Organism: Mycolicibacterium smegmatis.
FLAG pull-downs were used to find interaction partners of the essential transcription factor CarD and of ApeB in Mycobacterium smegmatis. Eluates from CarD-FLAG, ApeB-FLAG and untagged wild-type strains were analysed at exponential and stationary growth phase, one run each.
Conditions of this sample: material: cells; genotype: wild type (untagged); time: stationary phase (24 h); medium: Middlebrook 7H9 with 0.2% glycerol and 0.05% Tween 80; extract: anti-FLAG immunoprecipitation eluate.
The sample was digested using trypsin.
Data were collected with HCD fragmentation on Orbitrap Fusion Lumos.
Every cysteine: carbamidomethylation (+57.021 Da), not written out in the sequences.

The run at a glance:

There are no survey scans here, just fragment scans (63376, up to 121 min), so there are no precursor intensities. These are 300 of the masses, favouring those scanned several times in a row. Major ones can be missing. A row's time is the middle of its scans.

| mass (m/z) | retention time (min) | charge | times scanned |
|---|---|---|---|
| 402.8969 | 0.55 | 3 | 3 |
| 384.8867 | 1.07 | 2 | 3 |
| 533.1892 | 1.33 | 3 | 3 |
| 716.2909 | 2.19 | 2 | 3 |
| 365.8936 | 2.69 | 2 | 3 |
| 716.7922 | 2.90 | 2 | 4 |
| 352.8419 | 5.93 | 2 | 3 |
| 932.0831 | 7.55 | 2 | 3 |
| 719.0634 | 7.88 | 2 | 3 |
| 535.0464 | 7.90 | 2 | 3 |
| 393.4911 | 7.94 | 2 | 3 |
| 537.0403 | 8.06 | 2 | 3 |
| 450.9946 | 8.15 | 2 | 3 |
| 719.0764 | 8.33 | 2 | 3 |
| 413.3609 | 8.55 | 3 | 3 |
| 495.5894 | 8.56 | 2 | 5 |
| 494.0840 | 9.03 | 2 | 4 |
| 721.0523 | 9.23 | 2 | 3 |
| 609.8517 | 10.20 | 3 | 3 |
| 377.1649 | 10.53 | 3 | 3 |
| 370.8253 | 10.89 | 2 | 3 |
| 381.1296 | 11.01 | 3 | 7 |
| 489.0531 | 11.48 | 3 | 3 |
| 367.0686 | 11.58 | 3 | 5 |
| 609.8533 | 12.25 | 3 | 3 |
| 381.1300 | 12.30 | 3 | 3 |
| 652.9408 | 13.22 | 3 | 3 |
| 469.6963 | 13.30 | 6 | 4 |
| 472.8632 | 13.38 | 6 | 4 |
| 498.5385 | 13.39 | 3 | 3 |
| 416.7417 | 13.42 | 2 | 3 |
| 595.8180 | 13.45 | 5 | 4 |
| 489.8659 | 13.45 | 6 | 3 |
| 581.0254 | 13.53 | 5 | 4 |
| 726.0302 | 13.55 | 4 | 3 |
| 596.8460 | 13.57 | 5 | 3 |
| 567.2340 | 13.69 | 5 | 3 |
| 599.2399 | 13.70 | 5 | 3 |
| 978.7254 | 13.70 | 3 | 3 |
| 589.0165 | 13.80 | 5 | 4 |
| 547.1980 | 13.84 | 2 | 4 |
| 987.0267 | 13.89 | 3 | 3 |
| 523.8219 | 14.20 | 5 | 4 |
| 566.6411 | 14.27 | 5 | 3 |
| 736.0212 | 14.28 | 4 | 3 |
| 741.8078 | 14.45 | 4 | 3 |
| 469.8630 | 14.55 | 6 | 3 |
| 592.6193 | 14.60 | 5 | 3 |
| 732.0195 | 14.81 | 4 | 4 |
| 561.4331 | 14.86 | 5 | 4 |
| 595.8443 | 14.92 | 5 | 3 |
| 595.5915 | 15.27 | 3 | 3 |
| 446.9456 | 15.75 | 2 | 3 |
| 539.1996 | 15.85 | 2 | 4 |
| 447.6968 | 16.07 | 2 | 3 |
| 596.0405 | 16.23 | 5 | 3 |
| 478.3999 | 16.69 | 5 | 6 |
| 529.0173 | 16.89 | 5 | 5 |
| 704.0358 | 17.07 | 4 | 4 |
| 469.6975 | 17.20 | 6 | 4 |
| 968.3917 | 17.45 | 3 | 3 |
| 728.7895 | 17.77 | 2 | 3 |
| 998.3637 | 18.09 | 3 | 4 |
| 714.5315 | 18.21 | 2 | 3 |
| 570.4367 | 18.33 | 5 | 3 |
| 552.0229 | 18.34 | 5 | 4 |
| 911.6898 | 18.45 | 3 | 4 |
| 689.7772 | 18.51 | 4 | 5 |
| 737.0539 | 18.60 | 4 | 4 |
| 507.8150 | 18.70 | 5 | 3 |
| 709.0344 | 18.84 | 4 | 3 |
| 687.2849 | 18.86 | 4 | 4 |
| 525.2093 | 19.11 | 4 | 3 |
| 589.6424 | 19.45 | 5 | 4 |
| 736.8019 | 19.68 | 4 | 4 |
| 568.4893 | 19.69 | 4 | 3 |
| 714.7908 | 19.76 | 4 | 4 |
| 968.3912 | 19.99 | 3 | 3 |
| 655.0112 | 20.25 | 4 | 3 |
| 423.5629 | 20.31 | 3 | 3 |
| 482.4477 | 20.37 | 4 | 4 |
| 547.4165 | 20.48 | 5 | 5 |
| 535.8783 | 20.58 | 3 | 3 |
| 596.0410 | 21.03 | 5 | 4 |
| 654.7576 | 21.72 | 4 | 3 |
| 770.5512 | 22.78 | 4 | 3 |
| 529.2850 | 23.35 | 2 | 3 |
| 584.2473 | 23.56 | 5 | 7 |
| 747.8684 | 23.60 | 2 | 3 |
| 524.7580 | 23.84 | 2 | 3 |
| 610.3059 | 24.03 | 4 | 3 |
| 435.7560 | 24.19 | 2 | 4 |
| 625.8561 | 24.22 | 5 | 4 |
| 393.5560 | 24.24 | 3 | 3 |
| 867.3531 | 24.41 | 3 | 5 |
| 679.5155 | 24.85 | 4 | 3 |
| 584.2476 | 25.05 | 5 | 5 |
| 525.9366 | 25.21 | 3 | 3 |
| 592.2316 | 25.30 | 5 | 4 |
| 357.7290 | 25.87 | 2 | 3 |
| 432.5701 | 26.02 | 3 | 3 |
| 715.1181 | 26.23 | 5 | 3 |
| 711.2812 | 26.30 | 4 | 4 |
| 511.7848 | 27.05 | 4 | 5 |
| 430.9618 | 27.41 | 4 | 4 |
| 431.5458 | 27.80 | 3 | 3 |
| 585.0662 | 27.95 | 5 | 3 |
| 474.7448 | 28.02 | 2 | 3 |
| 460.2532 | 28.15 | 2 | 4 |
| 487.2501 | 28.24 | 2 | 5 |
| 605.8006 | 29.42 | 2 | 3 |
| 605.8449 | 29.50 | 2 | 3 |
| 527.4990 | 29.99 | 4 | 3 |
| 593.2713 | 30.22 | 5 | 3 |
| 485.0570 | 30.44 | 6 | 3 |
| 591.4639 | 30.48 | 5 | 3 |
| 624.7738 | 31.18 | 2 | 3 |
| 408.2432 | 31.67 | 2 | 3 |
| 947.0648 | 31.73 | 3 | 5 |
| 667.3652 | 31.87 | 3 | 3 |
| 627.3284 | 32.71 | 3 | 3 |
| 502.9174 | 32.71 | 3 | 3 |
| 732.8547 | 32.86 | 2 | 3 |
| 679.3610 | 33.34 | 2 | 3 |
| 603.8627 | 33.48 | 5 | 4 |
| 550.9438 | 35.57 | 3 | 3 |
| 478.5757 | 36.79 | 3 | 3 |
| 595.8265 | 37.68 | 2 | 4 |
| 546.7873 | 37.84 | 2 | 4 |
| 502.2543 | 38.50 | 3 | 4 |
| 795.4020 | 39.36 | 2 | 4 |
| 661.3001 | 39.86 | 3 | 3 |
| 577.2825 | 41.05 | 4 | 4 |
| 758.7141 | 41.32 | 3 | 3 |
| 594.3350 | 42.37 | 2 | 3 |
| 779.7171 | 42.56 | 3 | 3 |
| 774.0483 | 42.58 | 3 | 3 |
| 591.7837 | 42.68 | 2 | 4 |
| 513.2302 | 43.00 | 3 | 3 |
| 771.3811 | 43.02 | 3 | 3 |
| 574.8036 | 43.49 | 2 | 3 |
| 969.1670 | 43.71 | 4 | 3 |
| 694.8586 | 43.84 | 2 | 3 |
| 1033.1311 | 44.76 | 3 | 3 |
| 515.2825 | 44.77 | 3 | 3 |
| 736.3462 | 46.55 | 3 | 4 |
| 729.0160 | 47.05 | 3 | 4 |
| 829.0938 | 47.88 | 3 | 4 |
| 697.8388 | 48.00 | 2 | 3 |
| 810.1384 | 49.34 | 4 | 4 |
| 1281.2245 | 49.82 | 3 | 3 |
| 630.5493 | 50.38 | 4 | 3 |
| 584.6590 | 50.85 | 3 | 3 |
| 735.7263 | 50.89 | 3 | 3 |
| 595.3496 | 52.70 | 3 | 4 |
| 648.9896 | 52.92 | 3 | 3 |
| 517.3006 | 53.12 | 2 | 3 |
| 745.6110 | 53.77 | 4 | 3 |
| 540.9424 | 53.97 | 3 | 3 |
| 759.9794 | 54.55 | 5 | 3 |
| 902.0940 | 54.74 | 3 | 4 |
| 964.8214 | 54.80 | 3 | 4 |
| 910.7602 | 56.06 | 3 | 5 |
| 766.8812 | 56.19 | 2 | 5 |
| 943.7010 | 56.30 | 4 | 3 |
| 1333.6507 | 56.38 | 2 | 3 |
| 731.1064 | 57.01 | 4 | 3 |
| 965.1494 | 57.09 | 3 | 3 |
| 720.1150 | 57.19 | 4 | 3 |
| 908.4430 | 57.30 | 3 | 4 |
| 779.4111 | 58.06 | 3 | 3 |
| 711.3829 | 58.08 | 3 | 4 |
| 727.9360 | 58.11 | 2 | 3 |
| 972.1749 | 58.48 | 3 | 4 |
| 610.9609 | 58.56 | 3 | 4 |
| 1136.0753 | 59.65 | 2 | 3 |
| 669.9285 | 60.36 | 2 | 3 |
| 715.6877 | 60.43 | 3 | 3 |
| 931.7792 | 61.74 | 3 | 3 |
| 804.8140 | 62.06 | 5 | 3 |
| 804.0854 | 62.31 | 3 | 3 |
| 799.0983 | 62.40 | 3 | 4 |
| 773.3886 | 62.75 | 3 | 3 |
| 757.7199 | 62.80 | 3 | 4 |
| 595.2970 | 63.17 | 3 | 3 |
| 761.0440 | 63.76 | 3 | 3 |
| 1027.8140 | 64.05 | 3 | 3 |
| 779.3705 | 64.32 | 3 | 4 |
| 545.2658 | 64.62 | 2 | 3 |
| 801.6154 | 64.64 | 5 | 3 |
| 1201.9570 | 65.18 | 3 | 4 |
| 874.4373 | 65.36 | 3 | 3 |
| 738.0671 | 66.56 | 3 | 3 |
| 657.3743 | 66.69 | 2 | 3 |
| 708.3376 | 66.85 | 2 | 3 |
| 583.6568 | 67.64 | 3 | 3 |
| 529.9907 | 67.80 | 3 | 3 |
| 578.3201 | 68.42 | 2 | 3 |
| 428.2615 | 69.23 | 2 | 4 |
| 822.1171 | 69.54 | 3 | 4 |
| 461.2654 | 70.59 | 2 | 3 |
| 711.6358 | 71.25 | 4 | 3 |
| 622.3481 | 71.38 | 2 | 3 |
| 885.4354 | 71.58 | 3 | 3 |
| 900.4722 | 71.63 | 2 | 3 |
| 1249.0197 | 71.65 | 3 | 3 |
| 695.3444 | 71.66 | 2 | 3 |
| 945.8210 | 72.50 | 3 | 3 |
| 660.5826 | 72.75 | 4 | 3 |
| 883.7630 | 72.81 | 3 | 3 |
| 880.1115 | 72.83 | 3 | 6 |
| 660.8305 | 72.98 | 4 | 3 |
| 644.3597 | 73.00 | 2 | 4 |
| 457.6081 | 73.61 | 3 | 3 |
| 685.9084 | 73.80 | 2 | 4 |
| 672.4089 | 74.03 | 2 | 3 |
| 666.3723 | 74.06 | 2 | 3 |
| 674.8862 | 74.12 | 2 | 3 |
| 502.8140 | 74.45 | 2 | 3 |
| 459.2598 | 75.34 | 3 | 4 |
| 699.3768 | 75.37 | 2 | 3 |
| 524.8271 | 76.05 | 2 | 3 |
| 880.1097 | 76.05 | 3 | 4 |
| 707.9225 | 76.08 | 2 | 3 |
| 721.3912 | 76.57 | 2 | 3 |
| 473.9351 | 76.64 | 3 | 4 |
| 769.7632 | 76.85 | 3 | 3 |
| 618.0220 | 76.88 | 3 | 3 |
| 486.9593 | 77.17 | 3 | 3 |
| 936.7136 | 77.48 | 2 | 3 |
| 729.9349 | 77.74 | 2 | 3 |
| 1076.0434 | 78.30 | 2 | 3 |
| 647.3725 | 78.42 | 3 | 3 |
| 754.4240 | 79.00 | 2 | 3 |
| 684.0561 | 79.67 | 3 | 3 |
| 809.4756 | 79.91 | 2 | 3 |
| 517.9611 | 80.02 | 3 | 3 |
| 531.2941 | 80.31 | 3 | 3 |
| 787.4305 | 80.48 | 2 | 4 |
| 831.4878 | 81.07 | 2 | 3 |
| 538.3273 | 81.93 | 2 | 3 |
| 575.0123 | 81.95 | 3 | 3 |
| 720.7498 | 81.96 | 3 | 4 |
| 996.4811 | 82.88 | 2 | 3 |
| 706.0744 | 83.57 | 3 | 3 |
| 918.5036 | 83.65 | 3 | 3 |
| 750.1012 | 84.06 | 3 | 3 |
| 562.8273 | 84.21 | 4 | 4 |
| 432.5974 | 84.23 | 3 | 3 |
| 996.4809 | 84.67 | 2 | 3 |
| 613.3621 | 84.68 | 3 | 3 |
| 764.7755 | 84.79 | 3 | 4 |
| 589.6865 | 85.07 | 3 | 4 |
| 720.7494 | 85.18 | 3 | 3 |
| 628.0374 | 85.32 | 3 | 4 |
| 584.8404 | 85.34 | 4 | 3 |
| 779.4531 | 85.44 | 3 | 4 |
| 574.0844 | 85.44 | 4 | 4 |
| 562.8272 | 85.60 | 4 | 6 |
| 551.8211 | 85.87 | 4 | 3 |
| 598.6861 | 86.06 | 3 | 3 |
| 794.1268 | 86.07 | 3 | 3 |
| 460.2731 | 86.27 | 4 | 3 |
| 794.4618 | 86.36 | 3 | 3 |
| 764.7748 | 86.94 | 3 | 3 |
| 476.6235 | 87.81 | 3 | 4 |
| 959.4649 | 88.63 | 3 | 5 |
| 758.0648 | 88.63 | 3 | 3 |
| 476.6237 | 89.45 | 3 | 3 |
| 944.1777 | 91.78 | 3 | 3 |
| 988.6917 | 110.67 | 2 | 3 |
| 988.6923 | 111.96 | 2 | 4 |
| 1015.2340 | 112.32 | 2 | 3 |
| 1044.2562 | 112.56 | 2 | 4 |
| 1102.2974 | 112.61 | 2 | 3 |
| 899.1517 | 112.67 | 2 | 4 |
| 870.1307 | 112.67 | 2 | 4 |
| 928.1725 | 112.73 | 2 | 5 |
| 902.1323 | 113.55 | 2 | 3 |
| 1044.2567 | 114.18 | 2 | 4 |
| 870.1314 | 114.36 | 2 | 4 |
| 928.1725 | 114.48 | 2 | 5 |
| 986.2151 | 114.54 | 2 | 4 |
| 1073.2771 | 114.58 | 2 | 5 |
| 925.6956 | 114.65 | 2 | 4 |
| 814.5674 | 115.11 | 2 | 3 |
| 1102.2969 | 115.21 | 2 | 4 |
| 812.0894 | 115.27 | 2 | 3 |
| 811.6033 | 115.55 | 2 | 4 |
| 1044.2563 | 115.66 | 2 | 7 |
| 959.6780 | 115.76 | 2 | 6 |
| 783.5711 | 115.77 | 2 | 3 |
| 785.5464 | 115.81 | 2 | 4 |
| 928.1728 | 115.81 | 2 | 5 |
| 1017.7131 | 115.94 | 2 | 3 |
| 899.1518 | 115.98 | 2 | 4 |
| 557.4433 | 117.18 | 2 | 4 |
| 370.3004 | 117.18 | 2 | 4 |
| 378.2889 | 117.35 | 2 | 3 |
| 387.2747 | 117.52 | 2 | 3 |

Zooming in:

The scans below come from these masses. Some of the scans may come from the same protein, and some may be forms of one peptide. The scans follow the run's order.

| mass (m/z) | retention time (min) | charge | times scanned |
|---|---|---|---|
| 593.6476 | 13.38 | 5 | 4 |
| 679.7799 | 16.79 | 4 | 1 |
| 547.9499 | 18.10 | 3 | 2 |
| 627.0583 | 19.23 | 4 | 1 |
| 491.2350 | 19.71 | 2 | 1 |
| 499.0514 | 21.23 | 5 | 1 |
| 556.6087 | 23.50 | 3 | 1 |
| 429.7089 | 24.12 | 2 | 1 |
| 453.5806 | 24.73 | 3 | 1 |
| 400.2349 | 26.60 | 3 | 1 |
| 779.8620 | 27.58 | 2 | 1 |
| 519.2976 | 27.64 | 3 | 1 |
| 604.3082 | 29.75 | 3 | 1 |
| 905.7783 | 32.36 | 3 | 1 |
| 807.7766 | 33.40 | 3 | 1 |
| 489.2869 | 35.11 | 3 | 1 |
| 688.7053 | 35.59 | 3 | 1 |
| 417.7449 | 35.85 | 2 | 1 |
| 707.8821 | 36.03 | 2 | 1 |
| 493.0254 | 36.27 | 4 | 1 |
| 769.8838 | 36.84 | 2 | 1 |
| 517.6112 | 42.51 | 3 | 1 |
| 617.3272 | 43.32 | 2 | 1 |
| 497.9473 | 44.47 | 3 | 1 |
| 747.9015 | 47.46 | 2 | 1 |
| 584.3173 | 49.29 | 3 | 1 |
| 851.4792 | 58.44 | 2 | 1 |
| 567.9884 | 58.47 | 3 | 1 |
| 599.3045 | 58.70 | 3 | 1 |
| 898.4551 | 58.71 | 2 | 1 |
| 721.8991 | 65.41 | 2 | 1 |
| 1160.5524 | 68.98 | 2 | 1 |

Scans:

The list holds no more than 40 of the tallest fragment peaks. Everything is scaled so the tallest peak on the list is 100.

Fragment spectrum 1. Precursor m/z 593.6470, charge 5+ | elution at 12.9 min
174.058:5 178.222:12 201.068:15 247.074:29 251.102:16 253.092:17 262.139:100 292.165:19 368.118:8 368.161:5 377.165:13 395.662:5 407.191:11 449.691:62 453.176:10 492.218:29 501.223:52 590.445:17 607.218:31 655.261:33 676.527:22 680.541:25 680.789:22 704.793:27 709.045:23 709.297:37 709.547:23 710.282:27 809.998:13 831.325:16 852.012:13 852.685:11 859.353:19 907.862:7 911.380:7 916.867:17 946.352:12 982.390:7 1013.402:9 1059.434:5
First choice: unidentified

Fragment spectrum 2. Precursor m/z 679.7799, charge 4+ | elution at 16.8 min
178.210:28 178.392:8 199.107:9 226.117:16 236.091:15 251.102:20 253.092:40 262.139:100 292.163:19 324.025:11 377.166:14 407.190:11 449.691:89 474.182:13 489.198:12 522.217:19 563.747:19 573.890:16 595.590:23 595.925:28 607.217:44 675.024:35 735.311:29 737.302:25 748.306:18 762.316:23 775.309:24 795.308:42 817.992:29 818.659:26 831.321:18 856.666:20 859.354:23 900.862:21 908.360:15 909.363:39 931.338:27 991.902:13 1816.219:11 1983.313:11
First choice: unknown

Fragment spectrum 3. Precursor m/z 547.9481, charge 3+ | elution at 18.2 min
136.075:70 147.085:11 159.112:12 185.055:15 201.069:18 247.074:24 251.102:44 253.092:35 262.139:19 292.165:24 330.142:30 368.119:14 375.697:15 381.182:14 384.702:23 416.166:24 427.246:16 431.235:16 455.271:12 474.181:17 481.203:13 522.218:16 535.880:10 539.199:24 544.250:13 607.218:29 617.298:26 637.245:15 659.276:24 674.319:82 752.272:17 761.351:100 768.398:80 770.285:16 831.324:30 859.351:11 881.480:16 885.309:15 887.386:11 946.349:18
First choice: ANRLPSELSGGEQQR (prob. 90%)
From: Cell division ATP-binding protein FtsE (ftsE, A0QU61)
Peak assignments: 375.697 = b7-H2O^2, 381.182 = y7^2, 384.702 = b7^2, 431.235 = y3, 455.271 = b4, 617.298 = y5, 674.319 = y6, 761.351 = y7, 768.398 = b7, 881.480 = b8

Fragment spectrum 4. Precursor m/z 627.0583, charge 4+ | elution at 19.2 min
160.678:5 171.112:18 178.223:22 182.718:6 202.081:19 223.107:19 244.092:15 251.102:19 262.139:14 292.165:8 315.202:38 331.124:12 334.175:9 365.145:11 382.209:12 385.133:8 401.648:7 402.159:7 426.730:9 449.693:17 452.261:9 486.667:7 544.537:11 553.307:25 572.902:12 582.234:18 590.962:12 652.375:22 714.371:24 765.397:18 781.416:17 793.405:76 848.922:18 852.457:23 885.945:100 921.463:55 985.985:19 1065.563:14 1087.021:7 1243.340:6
First choice: GIYSNEAGQGTGPHAAAAAEVTHPAK (prob. 99%)
From: Amino acid carrier protein (MSMEG_1052, A0QRB1)
Peak assignments: 171.112 = b2, 202.081 = int. SN, 223.107 = int. YS-CO, 244.092 = int. NE, 251.102 = int. YS, 315.202 = y3, 331.124 = int. SNE, 334.175 = b3, 365.145 = int. YSN, 382.209 = y7-H2O^2, 402.159 = int. SNEA, 426.730 = y8^2, 452.261 = y4, 553.307 = y5, 590.962 = y19^3, 652.375 = y6, 714.371 = y15^2, 781.416 = y7, 793.405 = y17^2, 848.922 = y18-NH3^2, 852.457 = y8, 885.945 = y19^2, 921.463 = y20^2, 985.985 = y21^2, 1065.563 = y11

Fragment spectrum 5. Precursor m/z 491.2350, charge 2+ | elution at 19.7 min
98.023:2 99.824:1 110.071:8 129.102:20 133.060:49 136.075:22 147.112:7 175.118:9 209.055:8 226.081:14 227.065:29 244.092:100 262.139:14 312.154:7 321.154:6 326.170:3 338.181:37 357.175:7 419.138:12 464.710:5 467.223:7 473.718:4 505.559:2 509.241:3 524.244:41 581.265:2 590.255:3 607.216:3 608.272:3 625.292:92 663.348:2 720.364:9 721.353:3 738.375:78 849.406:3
First choice: DQLTGEYR (prob. 99%)
From: Amino acid carrier protein (MSMEG_1052, A0QRB1)
Peak assignments: 136.075 = Imm-Y, 175.118 = y1, 226.081 = b2-H2O, 227.065 = b2-NH3, 244.092 = b2, 321.154 = y2-NH3, 338.181 = y2, 357.175 = b3, 467.223 = y3, 524.244 = y4, 625.292 = y5, 720.364 = y6-H2O, 721.353 = y6-NH3, 738.375 = y6, 849.406 = y7-NH3

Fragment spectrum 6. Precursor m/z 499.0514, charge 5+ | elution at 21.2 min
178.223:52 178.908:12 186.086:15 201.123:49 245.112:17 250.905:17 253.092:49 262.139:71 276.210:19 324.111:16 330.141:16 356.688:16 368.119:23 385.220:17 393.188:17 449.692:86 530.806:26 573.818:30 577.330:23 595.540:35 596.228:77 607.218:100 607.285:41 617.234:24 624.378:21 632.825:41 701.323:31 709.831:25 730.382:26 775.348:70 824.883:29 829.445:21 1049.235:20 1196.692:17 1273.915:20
First choice: INRTGTTVVMATHDHHIVDSMR (prob. 60%)
From: Cell division ATP-binding protein FtsE (ftsE, A0QU61), if the peptide is right
Peak assignments: 393.188 = y3, 607.285 = y5, 701.323 = y12-NH3^2, 709.831 = y12^2, 775.348 = y13^2, 824.883 = y14^2

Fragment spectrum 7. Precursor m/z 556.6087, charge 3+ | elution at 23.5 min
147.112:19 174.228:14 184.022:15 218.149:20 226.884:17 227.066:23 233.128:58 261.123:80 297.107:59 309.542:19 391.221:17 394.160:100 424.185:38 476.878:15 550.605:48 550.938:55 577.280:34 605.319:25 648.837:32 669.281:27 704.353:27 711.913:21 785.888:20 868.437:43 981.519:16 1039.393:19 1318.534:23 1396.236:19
First choice: QDQSDLIYKTEEAK (prob. 99%)
From: Protein translocase subunit SecA 1 (secA1, P71533)
Peak assignments: 147.112 = y1, 218.149 = y2, 227.066 = b2-NH3, 550.605 = p-H2O^3, 550.938 = p-H2O^3+i, 577.280 = y5, 605.319 = y10^2, 648.837 = y11^2, 669.281 = b6-H2O, 704.353 = y12-NH3^2, 868.437 = y7, 981.519 = y8

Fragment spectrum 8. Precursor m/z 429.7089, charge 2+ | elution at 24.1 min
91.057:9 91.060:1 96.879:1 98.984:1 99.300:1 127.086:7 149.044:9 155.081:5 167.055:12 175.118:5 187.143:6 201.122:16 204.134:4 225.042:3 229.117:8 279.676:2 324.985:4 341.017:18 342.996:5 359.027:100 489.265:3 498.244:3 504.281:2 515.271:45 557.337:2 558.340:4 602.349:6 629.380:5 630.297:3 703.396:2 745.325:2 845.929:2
First choice: IDDPGWR (prob. 95%)
From: Cytochrome D ubiquinol oxidase, subunit II (cydB, A0QXA7)
Peak assignments: 175.118 = y1, 201.122 = a2, 229.117 = b2, 498.244 = y4-NH3, 515.271 = y4, 630.297 = y5, 745.325 = y6

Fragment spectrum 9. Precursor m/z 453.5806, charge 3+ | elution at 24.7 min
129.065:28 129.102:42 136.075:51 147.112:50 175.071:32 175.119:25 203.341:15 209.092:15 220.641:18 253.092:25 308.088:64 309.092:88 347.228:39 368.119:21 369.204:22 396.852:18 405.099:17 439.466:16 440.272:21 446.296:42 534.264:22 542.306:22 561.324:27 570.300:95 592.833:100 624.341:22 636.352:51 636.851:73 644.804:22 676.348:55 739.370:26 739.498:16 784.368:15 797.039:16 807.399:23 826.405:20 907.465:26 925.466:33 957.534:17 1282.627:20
First choice: SSARPALDDVSLK (prob. 99%)
From: Cell division ATP-binding protein FtsE (ftsE, A0QU61)
Peak assignments: 129.102 = y1-H2O, 147.112 = y1, 175.071 = b2, 347.228 = y3, 446.296 = y4, 542.306 = a6, 561.324 = y5, 570.300 = b6, 592.833 = y11^2, 636.352 = y12^2, 636.851 = y12^2+i, 676.348 = y6, 957.534 = y9

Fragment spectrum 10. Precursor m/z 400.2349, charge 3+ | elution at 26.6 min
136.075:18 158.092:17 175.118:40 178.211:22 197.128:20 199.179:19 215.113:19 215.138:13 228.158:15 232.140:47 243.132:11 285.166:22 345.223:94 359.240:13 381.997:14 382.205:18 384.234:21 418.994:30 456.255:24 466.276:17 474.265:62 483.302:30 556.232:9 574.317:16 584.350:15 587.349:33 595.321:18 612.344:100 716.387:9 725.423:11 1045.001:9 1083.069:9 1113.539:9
First choice: QRVVELELGR (prob. 99%)
From: Cell division ATP-binding protein FtsE (ftsE, A0QU61)
Peak assignments: 158.092 = y1-NH3, 175.118 = y1, 215.113 = y2-NH3, 215.138 = int. EL-CO, 232.140 = y2, 243.132 = int. EL, 285.166 = b2, 345.223 = y3, 384.234 = b3, 456.255 = y4-H2O, 466.276 = b4-NH3, 474.265 = y4, 483.302 = b4, 584.350 = a5, 587.349 = y5, 595.321 = b5-NH3, 612.344 = b5, 716.387 = y6, 725.423 = b6

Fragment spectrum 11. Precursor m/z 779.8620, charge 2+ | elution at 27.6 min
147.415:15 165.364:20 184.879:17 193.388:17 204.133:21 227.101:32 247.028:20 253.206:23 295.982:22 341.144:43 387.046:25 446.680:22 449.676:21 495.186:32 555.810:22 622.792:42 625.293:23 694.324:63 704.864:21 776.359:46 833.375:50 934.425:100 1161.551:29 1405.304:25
First choice: GNPENITGPDSLCGK (prob. 90%)
From: Glutamine ABC transporter, glutamine-binding periplasmic protein (MSMEI_6417, I7FV77)
Peak assignments: 204.133 = y2, 227.101 = int. PE, 341.144 = int. NPE, 495.186 = b5-NH3, 625.293 = b6, 694.324 = y13^2, 776.359 = y7, 833.375 = y8, 934.425 = y9, 1161.551 = y11

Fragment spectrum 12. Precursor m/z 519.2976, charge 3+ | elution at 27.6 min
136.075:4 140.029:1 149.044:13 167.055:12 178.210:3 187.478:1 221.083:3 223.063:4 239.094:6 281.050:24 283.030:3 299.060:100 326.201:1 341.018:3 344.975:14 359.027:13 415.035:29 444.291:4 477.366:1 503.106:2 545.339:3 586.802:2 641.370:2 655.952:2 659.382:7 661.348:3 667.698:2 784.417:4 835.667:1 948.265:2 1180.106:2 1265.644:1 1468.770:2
First choice: IKEEVGAGINTGIVR (prob. 90%)
From: Mmpl4b (mmpL4b, A0QPF7)
Peak assignments: 444.291 = y4, 545.339 = y5, 641.370 = y6-H2O, 659.382 = y6, 784.417 = b8

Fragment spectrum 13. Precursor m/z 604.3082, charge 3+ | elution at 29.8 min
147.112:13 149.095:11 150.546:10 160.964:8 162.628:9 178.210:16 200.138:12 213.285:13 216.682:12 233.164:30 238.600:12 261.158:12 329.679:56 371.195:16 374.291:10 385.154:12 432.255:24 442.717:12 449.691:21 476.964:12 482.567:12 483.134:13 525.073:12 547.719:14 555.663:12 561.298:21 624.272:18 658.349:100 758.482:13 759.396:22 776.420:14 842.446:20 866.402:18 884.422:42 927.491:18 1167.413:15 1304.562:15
First choice: FIISHNGDPATPEGISR (prob. 90%)
From: Mmpl4b (mmpL4b, A0QPF7)
Peak assignments: 233.164 = a2, 261.158 = b2, 329.679 = y6^2, 371.195 = y7-H2O^2, 432.255 = y4, 442.717 = b8^2, 561.298 = y5, 658.349 = y6, 759.396 = y7, 884.422 = b8, 927.491 = y9

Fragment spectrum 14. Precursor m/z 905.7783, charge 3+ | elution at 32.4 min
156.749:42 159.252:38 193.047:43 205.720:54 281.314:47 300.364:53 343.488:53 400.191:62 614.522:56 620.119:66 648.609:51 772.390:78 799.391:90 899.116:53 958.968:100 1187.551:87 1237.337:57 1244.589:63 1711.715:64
First choice: AKGIDNEAPPLTYTGPSEDGTAQVQR (prob. 60%)
From: Protein translocase subunit SecA 1 (secA1, P71533), if the peptide is right
Peak assignments: 799.391 = b8, 958.968 = y18^2, 1187.551 = y11, 1244.589 = y12

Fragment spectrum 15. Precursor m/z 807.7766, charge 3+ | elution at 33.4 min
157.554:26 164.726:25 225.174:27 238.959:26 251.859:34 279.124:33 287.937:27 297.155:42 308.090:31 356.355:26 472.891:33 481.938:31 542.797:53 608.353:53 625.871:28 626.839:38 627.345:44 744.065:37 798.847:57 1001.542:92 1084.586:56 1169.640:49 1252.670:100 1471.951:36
First choice: SRPPVAPPAQPAPAPAQFAAPVQR (prob. 60%)
From: non-specific serine/threonine protein kinase (MSMEG_0886, A0QQV1), if the peptide is right
Peak assignments: 297.155 = int. PAQ, 542.797 = y10^2, 608.353 = b6, 626.839 = y12^2, 627.345 = y12^2+i, 1001.542 = b10, 1084.586 = y10, 1169.640 = b12, 1252.670 = y12

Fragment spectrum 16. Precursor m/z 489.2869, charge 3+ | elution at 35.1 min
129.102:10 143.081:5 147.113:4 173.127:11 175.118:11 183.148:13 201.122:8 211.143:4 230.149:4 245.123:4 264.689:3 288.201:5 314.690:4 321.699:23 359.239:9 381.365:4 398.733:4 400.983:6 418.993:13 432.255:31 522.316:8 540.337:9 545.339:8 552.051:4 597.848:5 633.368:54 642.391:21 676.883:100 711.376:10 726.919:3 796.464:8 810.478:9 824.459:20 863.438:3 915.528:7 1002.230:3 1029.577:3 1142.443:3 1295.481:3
First choice: ISADRIPAPIGLSR (prob. 99%)
From: Cytochrome D ubiquinol oxidase, subunit II (cydB, A0QXA7)
Peak assignments: 173.127 = a2, 175.118 = y1, 183.148 = int. IP-CO, 201.122 = b2, 211.143 = int. IP, 245.123 = y2-NH3, 321.699 = y6^2, 432.255 = y4, 540.337 = y10^2, 545.339 = y5, 597.848 = y11^2, 633.368 = y12^2, 642.391 = y6, 676.883 = y13^2, 796.464 = a8, 810.478 = y8, 824.459 = b8

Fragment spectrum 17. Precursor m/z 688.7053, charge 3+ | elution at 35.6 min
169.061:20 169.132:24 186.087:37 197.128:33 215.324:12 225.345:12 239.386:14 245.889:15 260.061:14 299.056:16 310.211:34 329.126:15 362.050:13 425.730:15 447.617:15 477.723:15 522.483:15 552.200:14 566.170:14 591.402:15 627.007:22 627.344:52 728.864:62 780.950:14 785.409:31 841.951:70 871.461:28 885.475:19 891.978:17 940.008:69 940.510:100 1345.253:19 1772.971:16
First choice: GQPVLIGTTSVERSEYLSK (prob. 60%)
From: Protein translocase subunit SecA 1 (secA1, P71533), if the peptide is right
Peak assignments: 169.061 = b2-NH3, 186.087 = b2, 310.211 = int. PVL, 627.007 = y17^3, 728.864 = y13^2, 785.409 = y14^2, 841.951 = y15^2, 940.008 = y17^2, 940.510 = y17^2+i

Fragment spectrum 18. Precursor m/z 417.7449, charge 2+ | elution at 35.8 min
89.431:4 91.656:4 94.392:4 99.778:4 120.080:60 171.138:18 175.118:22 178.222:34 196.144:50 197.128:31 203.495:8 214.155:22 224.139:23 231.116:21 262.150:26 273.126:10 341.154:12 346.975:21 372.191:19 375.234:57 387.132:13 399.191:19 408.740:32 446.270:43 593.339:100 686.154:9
First choice: QLFALSR (prob. 90%)
From: Ethanolamine permease (MSMEI_1514, I7FYE4)
Peak assignments: 120.080 = Imm-F, 175.118 = y1, 214.155 = a2, 224.139 = b2-H2O, 262.150 = y2, 372.191 = b3-NH3, 375.234 = y3, 408.740 = p-H2O^2, 446.270 = y4, 593.339 = y5

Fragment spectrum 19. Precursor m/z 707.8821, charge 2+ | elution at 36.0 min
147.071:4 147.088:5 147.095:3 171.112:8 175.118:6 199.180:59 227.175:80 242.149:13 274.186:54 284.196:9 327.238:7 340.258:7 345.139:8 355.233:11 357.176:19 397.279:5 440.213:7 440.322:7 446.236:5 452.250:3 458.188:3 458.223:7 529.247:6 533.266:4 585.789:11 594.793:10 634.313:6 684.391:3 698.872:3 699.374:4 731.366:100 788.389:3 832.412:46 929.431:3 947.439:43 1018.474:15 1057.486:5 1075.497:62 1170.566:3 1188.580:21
First choice: LLLGADTPTSGDVR (prob. 99%)
From: Cell division ATP-binding protein FtsE (ftsE, A0QU61)
Peak assignments: 171.112 = int. LG, 175.118 = y1, 199.180 = a2, 227.175 = b2, 242.149 = int. LGA, 274.186 = y2, 284.196 = int. LLG, 340.258 = b3, 345.139 = int. GADT, 355.233 = int. LLGA, 357.176 = int. LGAD, 397.279 = b4, 446.236 = y4, 458.188 = int. PTSGD, 529.247 = y11-H2O^2, 533.266 = y5, 585.789 = y12-H2O^2, 594.793 = y12^2, 634.313 = y6, 684.391 = b7, 698.872 = p-H2O^2, 699.374 = p-H2O^2+i, 731.366 = y7, 832.412 = y8, 929.431 = y9-H2O, 947.439 = y9, 1018.474 = y10, 1057.486 = y11-H2O, 1075.497 = y11, 1170.566 = y12-H2O, 1188.580 = y12

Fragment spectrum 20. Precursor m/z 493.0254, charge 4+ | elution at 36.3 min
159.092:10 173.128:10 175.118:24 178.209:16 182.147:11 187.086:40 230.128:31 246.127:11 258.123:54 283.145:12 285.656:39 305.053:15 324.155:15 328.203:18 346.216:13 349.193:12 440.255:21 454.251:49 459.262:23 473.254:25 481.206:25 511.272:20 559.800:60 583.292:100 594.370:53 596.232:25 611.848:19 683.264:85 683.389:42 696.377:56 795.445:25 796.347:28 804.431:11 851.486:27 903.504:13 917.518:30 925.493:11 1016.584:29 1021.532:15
First choice: AWLQRPVPPEVIEAAHR (prob. 99%)
From: Uncharacterized protein (MSMEG_3383, A0QXQ1)
Peak assignments: 159.092 = Imm-W, 175.118 = y1, 230.128 = a2, 258.123 = b2, 283.145 = y5-H2O^2, 324.155 = int. PPE, 454.251 = y4, 511.272 = y9^2, 559.800 = y10^2, 583.292 = y5, 696.377 = y6, 795.445 = y7, 851.486 = b7, 1021.532 = y9
Apparently also in the isolation window: CLKAPILSDSSCK [z=3] - 473.254 = b4, 481.206 = y4, 596.232 = y5, 683.264 = y6, 683.389 = b6, 796.347 = y7

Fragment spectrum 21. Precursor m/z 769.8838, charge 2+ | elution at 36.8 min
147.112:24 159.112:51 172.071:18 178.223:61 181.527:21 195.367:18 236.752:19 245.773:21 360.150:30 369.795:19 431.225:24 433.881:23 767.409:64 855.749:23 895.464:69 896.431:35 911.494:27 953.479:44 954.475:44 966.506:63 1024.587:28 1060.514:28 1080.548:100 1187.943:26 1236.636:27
First choice: TSNGVNAQTFCLVK (prob. 99%)
From: MmpS5 protein (MSMEG_3495, A0QY11)
Peak assignments: 147.112 = y1, 172.071 = int. NG, 360.150 = b4, 767.409 = y6, 895.464 = y7, 966.506 = y8, 1080.548 = y9, 1236.636 = y11

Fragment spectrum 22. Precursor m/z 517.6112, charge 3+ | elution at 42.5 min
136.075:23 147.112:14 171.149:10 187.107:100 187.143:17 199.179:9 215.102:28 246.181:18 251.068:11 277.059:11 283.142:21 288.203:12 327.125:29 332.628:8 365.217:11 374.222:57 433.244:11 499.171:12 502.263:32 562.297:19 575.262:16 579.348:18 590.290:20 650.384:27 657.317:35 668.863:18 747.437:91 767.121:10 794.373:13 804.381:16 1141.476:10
First choice: DVAGKDAFPASFVVK (prob. 99%)
From: Cell division protein FtsX (MSMEG_2090, A0QU62)
Peak assignments: 147.112 = y1, 187.107 = a2, 215.102 = b2, 246.181 = y2, 365.217 = y7-H2O^2, 374.222 = y7^2, 433.244 = int. SFVV, 502.263 = int. PASFV, 579.348 = y5, 650.384 = y6, 657.317 = b7, 668.863 = y13^2, 747.437 = y7, 804.381 = b8

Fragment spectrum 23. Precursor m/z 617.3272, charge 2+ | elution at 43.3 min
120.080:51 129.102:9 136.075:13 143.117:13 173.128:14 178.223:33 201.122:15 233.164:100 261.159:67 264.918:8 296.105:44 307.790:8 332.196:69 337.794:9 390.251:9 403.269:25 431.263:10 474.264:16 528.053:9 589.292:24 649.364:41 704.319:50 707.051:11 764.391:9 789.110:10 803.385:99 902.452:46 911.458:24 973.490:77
First choice: FLAVVDDVAER (prob. 99%)
From: Protein translocase subunit SecA 1 (secA1, P71533)
Peak assignments: 120.080 = Imm-F, 233.164 = a2, 261.159 = b2, 332.196 = b3, 403.269 = a4, 431.263 = b4, 474.264 = y4, 589.292 = y5, 704.319 = y6, 803.385 = y7, 902.452 = y8, 973.490 = y9

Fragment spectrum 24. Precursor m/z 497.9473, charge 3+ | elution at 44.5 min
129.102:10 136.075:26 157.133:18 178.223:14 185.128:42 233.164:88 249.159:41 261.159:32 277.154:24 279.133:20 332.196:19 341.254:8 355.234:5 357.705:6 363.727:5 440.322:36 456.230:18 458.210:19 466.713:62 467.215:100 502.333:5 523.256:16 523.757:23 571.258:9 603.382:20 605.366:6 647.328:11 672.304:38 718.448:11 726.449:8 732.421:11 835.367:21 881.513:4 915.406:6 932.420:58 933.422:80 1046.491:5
First choice: RFNGATLETLLTR (prob. 90%)
From: Protein translocase subunit SecA 1 (secA1, P71533)
Peak assignments: 357.705 = y6-H2O^2, 458.210 = b4-NH3, 502.333 = y4, 603.382 = y5, 647.328 = b6, 732.421 = y6
Apparently also in the isolation window: FLALLPYTDSHGR [z=3] - 261.159 = b2, 332.196 = b3, 456.230 = y4, 571.258 = y5, 672.304 = y6, 835.367 = y7, 932.420 = y8

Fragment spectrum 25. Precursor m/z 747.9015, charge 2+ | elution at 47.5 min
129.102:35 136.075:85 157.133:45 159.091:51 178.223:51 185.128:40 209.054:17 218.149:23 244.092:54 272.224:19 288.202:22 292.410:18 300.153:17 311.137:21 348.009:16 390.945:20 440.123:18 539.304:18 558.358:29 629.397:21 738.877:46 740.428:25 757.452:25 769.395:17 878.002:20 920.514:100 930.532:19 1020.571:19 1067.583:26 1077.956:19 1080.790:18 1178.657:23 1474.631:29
First choice: ALDQFYQANLIAK (prob. 99%)
From: Cell division protein FtsX (MSMEG_2090, A0QU62)
Peak assignments: 129.102 = y1-H2O, 136.075 = Imm-Y, 157.133 = a2, 185.128 = b2, 218.149 = y2, 244.092 = int. DQ, 300.153 = b3, 311.137 = int. FY, 558.358 = y5, 629.397 = y6, 740.428 = y7-NH3, 757.452 = y7, 920.514 = y8, 1067.583 = y9

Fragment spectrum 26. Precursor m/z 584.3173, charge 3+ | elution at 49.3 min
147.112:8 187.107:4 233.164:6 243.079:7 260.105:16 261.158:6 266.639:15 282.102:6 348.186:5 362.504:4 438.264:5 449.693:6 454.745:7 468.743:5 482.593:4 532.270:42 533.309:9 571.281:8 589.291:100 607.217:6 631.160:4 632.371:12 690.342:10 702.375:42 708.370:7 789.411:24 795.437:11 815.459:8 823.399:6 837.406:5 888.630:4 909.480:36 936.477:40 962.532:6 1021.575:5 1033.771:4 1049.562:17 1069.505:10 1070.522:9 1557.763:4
First choice: IDKGEFVFLIGPSGSGK (prob. 99%)
From: Cell division ATP-binding protein FtsE (ftsE, A0QU61)
Peak assignments: 147.112 = y1, 187.107 = y2-NH3, 233.164 = int. FL-CO, 261.158 = int. FL, 266.639 = y6^2, 348.186 = y4, 468.743 = b8^2, 532.270 = y6, 571.281 = y7-H2O, 589.291 = y7, 690.342 = b6, 702.375 = y8, 789.411 = b7, 815.459 = y9, 936.477 = b8, 962.532 = y10, 1049.562 = b9

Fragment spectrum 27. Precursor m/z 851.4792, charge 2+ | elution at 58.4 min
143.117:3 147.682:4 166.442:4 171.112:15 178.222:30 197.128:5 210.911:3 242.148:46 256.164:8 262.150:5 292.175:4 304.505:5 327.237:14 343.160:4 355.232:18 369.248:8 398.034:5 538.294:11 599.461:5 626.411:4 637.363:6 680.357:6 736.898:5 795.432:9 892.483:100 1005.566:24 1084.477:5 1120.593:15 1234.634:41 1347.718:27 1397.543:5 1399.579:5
First choice: VAAILNDLPSAVYISR (prob. 99%)
From: Glutamine ABC transporter, glutamine-binding periplasmic protein (MSMEI_6417, I7FV77)
Peak assignments: 143.117 = a2, 171.112 = b2, 242.148 = b3, 256.164 = int. AAI, 262.150 = y2, 327.237 = a4, 343.160 = int. LND, 355.232 = b4, 369.248 = int. AAIL, 538.294 = y4, 637.363 = y5, 680.357 = b7-NH3, 795.432 = y7, 892.483 = y8, 1005.566 = y9, 1120.593 = y10, 1234.634 = y11, 1347.718 = y12

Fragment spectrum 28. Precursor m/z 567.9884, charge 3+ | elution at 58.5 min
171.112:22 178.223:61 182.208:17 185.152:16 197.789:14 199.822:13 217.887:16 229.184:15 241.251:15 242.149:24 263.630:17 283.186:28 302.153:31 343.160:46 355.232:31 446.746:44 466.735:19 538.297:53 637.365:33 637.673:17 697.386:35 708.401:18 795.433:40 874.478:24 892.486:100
Same neutral mass as scan 27, at another charge and at about the same time. The peaks in common include that scan's b2, b3, b4, y4, y5, y7 and y8.
First choice: VAAILNDLPSAVYISR (prob. 99%)
From: Glutamine ABC transporter, glutamine-binding periplasmic protein (MSMEI_6417, I7FV77)
Peak assignments: 171.112 = b2, 242.149 = b3, 343.160 = int. LND, 355.232 = b4, 446.746 = y8^2, 538.297 = y4, 637.365 = y5, 697.386 = b7, 708.401 = y6, 795.433 = y7, 874.478 = y8-H2O, 892.486 = y8

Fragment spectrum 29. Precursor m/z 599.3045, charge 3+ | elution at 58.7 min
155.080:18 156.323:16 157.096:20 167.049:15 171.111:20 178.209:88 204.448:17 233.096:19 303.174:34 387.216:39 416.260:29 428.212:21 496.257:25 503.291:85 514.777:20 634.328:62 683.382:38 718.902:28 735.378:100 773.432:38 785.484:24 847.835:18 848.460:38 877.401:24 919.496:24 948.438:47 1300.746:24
First choice: SPSGVSSFQALTMSLAGR (prob. 90%)
From: Amino acid carrier protein (MSMEG_1052, A0QRB1)
Peak assignments: 157.096 = a2, 233.096 = int. TM, 303.174 = y3, 416.260 = y4, 428.212 = b5, 503.291 = y5, 634.328 = y6, 735.378 = y7, 848.460 = y8, 877.401 = b9, 919.496 = y9, 948.438 = b10

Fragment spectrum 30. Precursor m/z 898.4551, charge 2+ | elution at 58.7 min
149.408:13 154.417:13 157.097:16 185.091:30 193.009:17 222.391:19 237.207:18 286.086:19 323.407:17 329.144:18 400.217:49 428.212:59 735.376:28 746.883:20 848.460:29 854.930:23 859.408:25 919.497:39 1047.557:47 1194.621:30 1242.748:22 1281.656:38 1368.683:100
The same neutral mass as scan 29, in a different charge state and at about the same time. Shared peaks include scan 29's b5, y7, y8 and y9.
First choice: SPSGVSSFQALTMSLAGR (prob. 99%)
From: Amino acid carrier protein (MSMEG_1052, A0QRB1)
Peak assignments: 157.097 = a2, 185.091 = b2, 329.144 = b4, 400.217 = a5, 428.212 = b5, 735.376 = y7, 848.460 = y8, 854.930 = y17^2, 919.497 = y9, 1047.557 = y10, 1194.621 = y11, 1281.656 = y12, 1368.683 = y13

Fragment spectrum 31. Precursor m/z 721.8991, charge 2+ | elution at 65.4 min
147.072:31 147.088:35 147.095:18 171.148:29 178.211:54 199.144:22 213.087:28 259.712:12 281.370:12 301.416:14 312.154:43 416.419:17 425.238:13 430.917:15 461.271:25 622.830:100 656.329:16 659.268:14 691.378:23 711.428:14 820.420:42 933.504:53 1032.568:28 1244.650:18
First choice: VVPDVLEMVGLSGK (prob. 90%)
From: Cell division ATP-binding protein FtsE (ftsE, A0QU61)
Peak assignments: 171.148 = a2, 199.144 = b2, 213.087 = int. PD, 312.154 = int. VPD, 425.238 = int. PDVL, 461.271 = y5, 622.830 = y12^2, 691.378 = y7, 820.420 = y8, 933.504 = y9, 1032.568 = y10, 1244.650 = y12

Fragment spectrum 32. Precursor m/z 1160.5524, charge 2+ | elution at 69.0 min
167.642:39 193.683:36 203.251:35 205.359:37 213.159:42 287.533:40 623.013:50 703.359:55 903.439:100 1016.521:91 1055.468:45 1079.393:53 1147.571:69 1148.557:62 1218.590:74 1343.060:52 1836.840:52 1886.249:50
First choice: LVANSPDEEFAMLAEAENELK (prob. 90%)
From: Ethanolamine permease (MSMEI_1514, I7FYE4)
Peak assignments: 213.159 = b2, 703.359 = y6, 903.439 = y8, 1016.521 = y9, 1147.571 = y10, 1218.590 = y11

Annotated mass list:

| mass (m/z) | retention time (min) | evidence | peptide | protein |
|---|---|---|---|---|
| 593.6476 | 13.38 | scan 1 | unknown | - |
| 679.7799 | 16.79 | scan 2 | unknown | - |
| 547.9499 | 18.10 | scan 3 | ANRLPSELSGGEQQR | ftsE |
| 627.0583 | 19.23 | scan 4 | GIYSNEAGQGTGPHAAAAAEVTHPAK | Amino acid carrier protein (A0QRB1) |
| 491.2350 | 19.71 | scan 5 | DQLTGEYR | Amino acid carrier protein (A0QRB1) |
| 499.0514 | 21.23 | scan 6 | INRTGTTVVMATHDHHIVDSMR (uncertain) | ftsE, if the peptide is right |
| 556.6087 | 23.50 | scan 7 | QDQSDLIYKTEEAK | secA1 |
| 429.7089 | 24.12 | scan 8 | IDDPGWR | cydB |
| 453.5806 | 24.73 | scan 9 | SSARPALDDVSLK | ftsE |
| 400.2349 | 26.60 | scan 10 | QRVVELELGR | ftsE |
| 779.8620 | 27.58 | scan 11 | GNPENITGPDSLCGK | Glutamine ABC transporter, glutamine-binding periplasmic protein (I7FV77) |
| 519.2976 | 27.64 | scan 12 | IKEEVGAGINTGIVR | mmpL4b |
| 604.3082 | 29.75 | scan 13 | FIISHNGDPATPEGISR | mmpL4b |
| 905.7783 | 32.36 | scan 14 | AKGIDNEAPPLTYTGPSEDGTAQVQR (uncertain) | secA1, if the peptide is right |
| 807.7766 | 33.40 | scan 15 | SRPPVAPPAQPAPAPAQFAAPVQR (uncertain) | non-specific serine/threonine protein kinase (A0QQV1), if the peptide is right |
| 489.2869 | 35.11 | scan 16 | ISADRIPAPIGLSR | cydB |
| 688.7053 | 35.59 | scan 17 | GQPVLIGTTSVERSEYLSK (uncertain) | secA1, if the peptide is right |
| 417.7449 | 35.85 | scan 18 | QLFALSR | Ethanolamine permease (I7FYE4) |
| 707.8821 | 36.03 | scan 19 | LLLGADTPTSGDVR | ftsE |
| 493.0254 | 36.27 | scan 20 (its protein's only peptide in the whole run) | AWLQRPVPPEVIEAAHR | Uncharacterized protein (A0QXQ1) (rests on one peptide) |
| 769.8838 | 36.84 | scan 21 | TSNGVNAQTFCLVK | MmpS5 protein (A0QY11) |
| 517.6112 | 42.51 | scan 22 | DVAGKDAFPASFVVK | Cell division protein FtsX (A0QU62) |
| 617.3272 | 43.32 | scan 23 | FLAVVDDVAER | secA1 |
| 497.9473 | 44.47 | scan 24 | RFNGATLETLLTR | secA1 |
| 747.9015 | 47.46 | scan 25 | ALDQFYQANLIAK | Cell division protein FtsX (A0QU62) |
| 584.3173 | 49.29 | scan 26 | IDKGEFVFLIGPSGSGK | ftsE |
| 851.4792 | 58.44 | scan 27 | VAAILNDLPSAVYISR | Glutamine ABC transporter, glutamine-binding periplasmic protein (I7FV77) |
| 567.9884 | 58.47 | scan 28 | VAAILNDLPSAVYISR | Glutamine ABC transporter, glutamine-binding periplasmic protein (I7FV77) |
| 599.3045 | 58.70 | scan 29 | SPSGVSSFQALTMSLAGR | Amino acid carrier protein (A0QRB1) |
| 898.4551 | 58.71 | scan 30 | SPSGVSSFQALTMSLAGR | Amino acid carrier protein (A0QRB1) |
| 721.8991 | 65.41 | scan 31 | VVPDVLEMVGLSGK | ftsE |
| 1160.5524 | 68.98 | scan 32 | LVANSPDEEFAMLAEAENELK | Ethanolamine permease (I7FYE4) |

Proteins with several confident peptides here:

- Scans 3, 9, 10, 19, 26 and 31: 6 peptides of Cell division ATP-binding protein FtsE (ftsE, A0QU61). These scans cover residues 13-42, 48-61, 118-146 and 206-215 of its 229 residues. Scan 6 may belong here too.
- Scans 4, 5, 29 and 30: 3 peptides of Amino acid carrier protein (MSMEG_1052, A0QRB1). These scans cover residues 53-70, 119-126 and 270-295 of its 514 residues.
- Scans 7, 23 and 24: 3 peptides of Protein translocase subunit SecA 1 (secA1, P71533). These scans cover residues 399-423 and 590-602 of its 953 residues. Scans 14 and 17 may belong here too.
- Scans 8 and 16: 2 peptides of Cytochrome D ubiquinol oxidase, subunit II (cydB, A0QXA7). These scans cover residues 114-120 and 334-347 of its 350 residues.
- Scans 11, 27 and 28: 2 peptides of Glutamine ABC transporter, glutamine-binding periplasmic protein (MSMEI_6417, I7FV77). These scans cover residues 174-188 and 237-252 of its 324 residues.
- Scans 12 and 13: 2 peptides of Mmpl4b (mmpL4b, A0QPF7). These scans cover residues 718-734 and 858-872 of its 994 residues.
- Scans 18 and 32: 2 peptides of Ethanolamine permease (MSMEI_1514, I7FYE4). These scans cover residues 366-372 and 498-518 of its 518 residues.
- Scans 22 and 25: 2 peptides of Cell division protein FtsX (MSMEG_2090, A0QU62). These scans cover residues 115-129 and 250-262 of its 298 residues.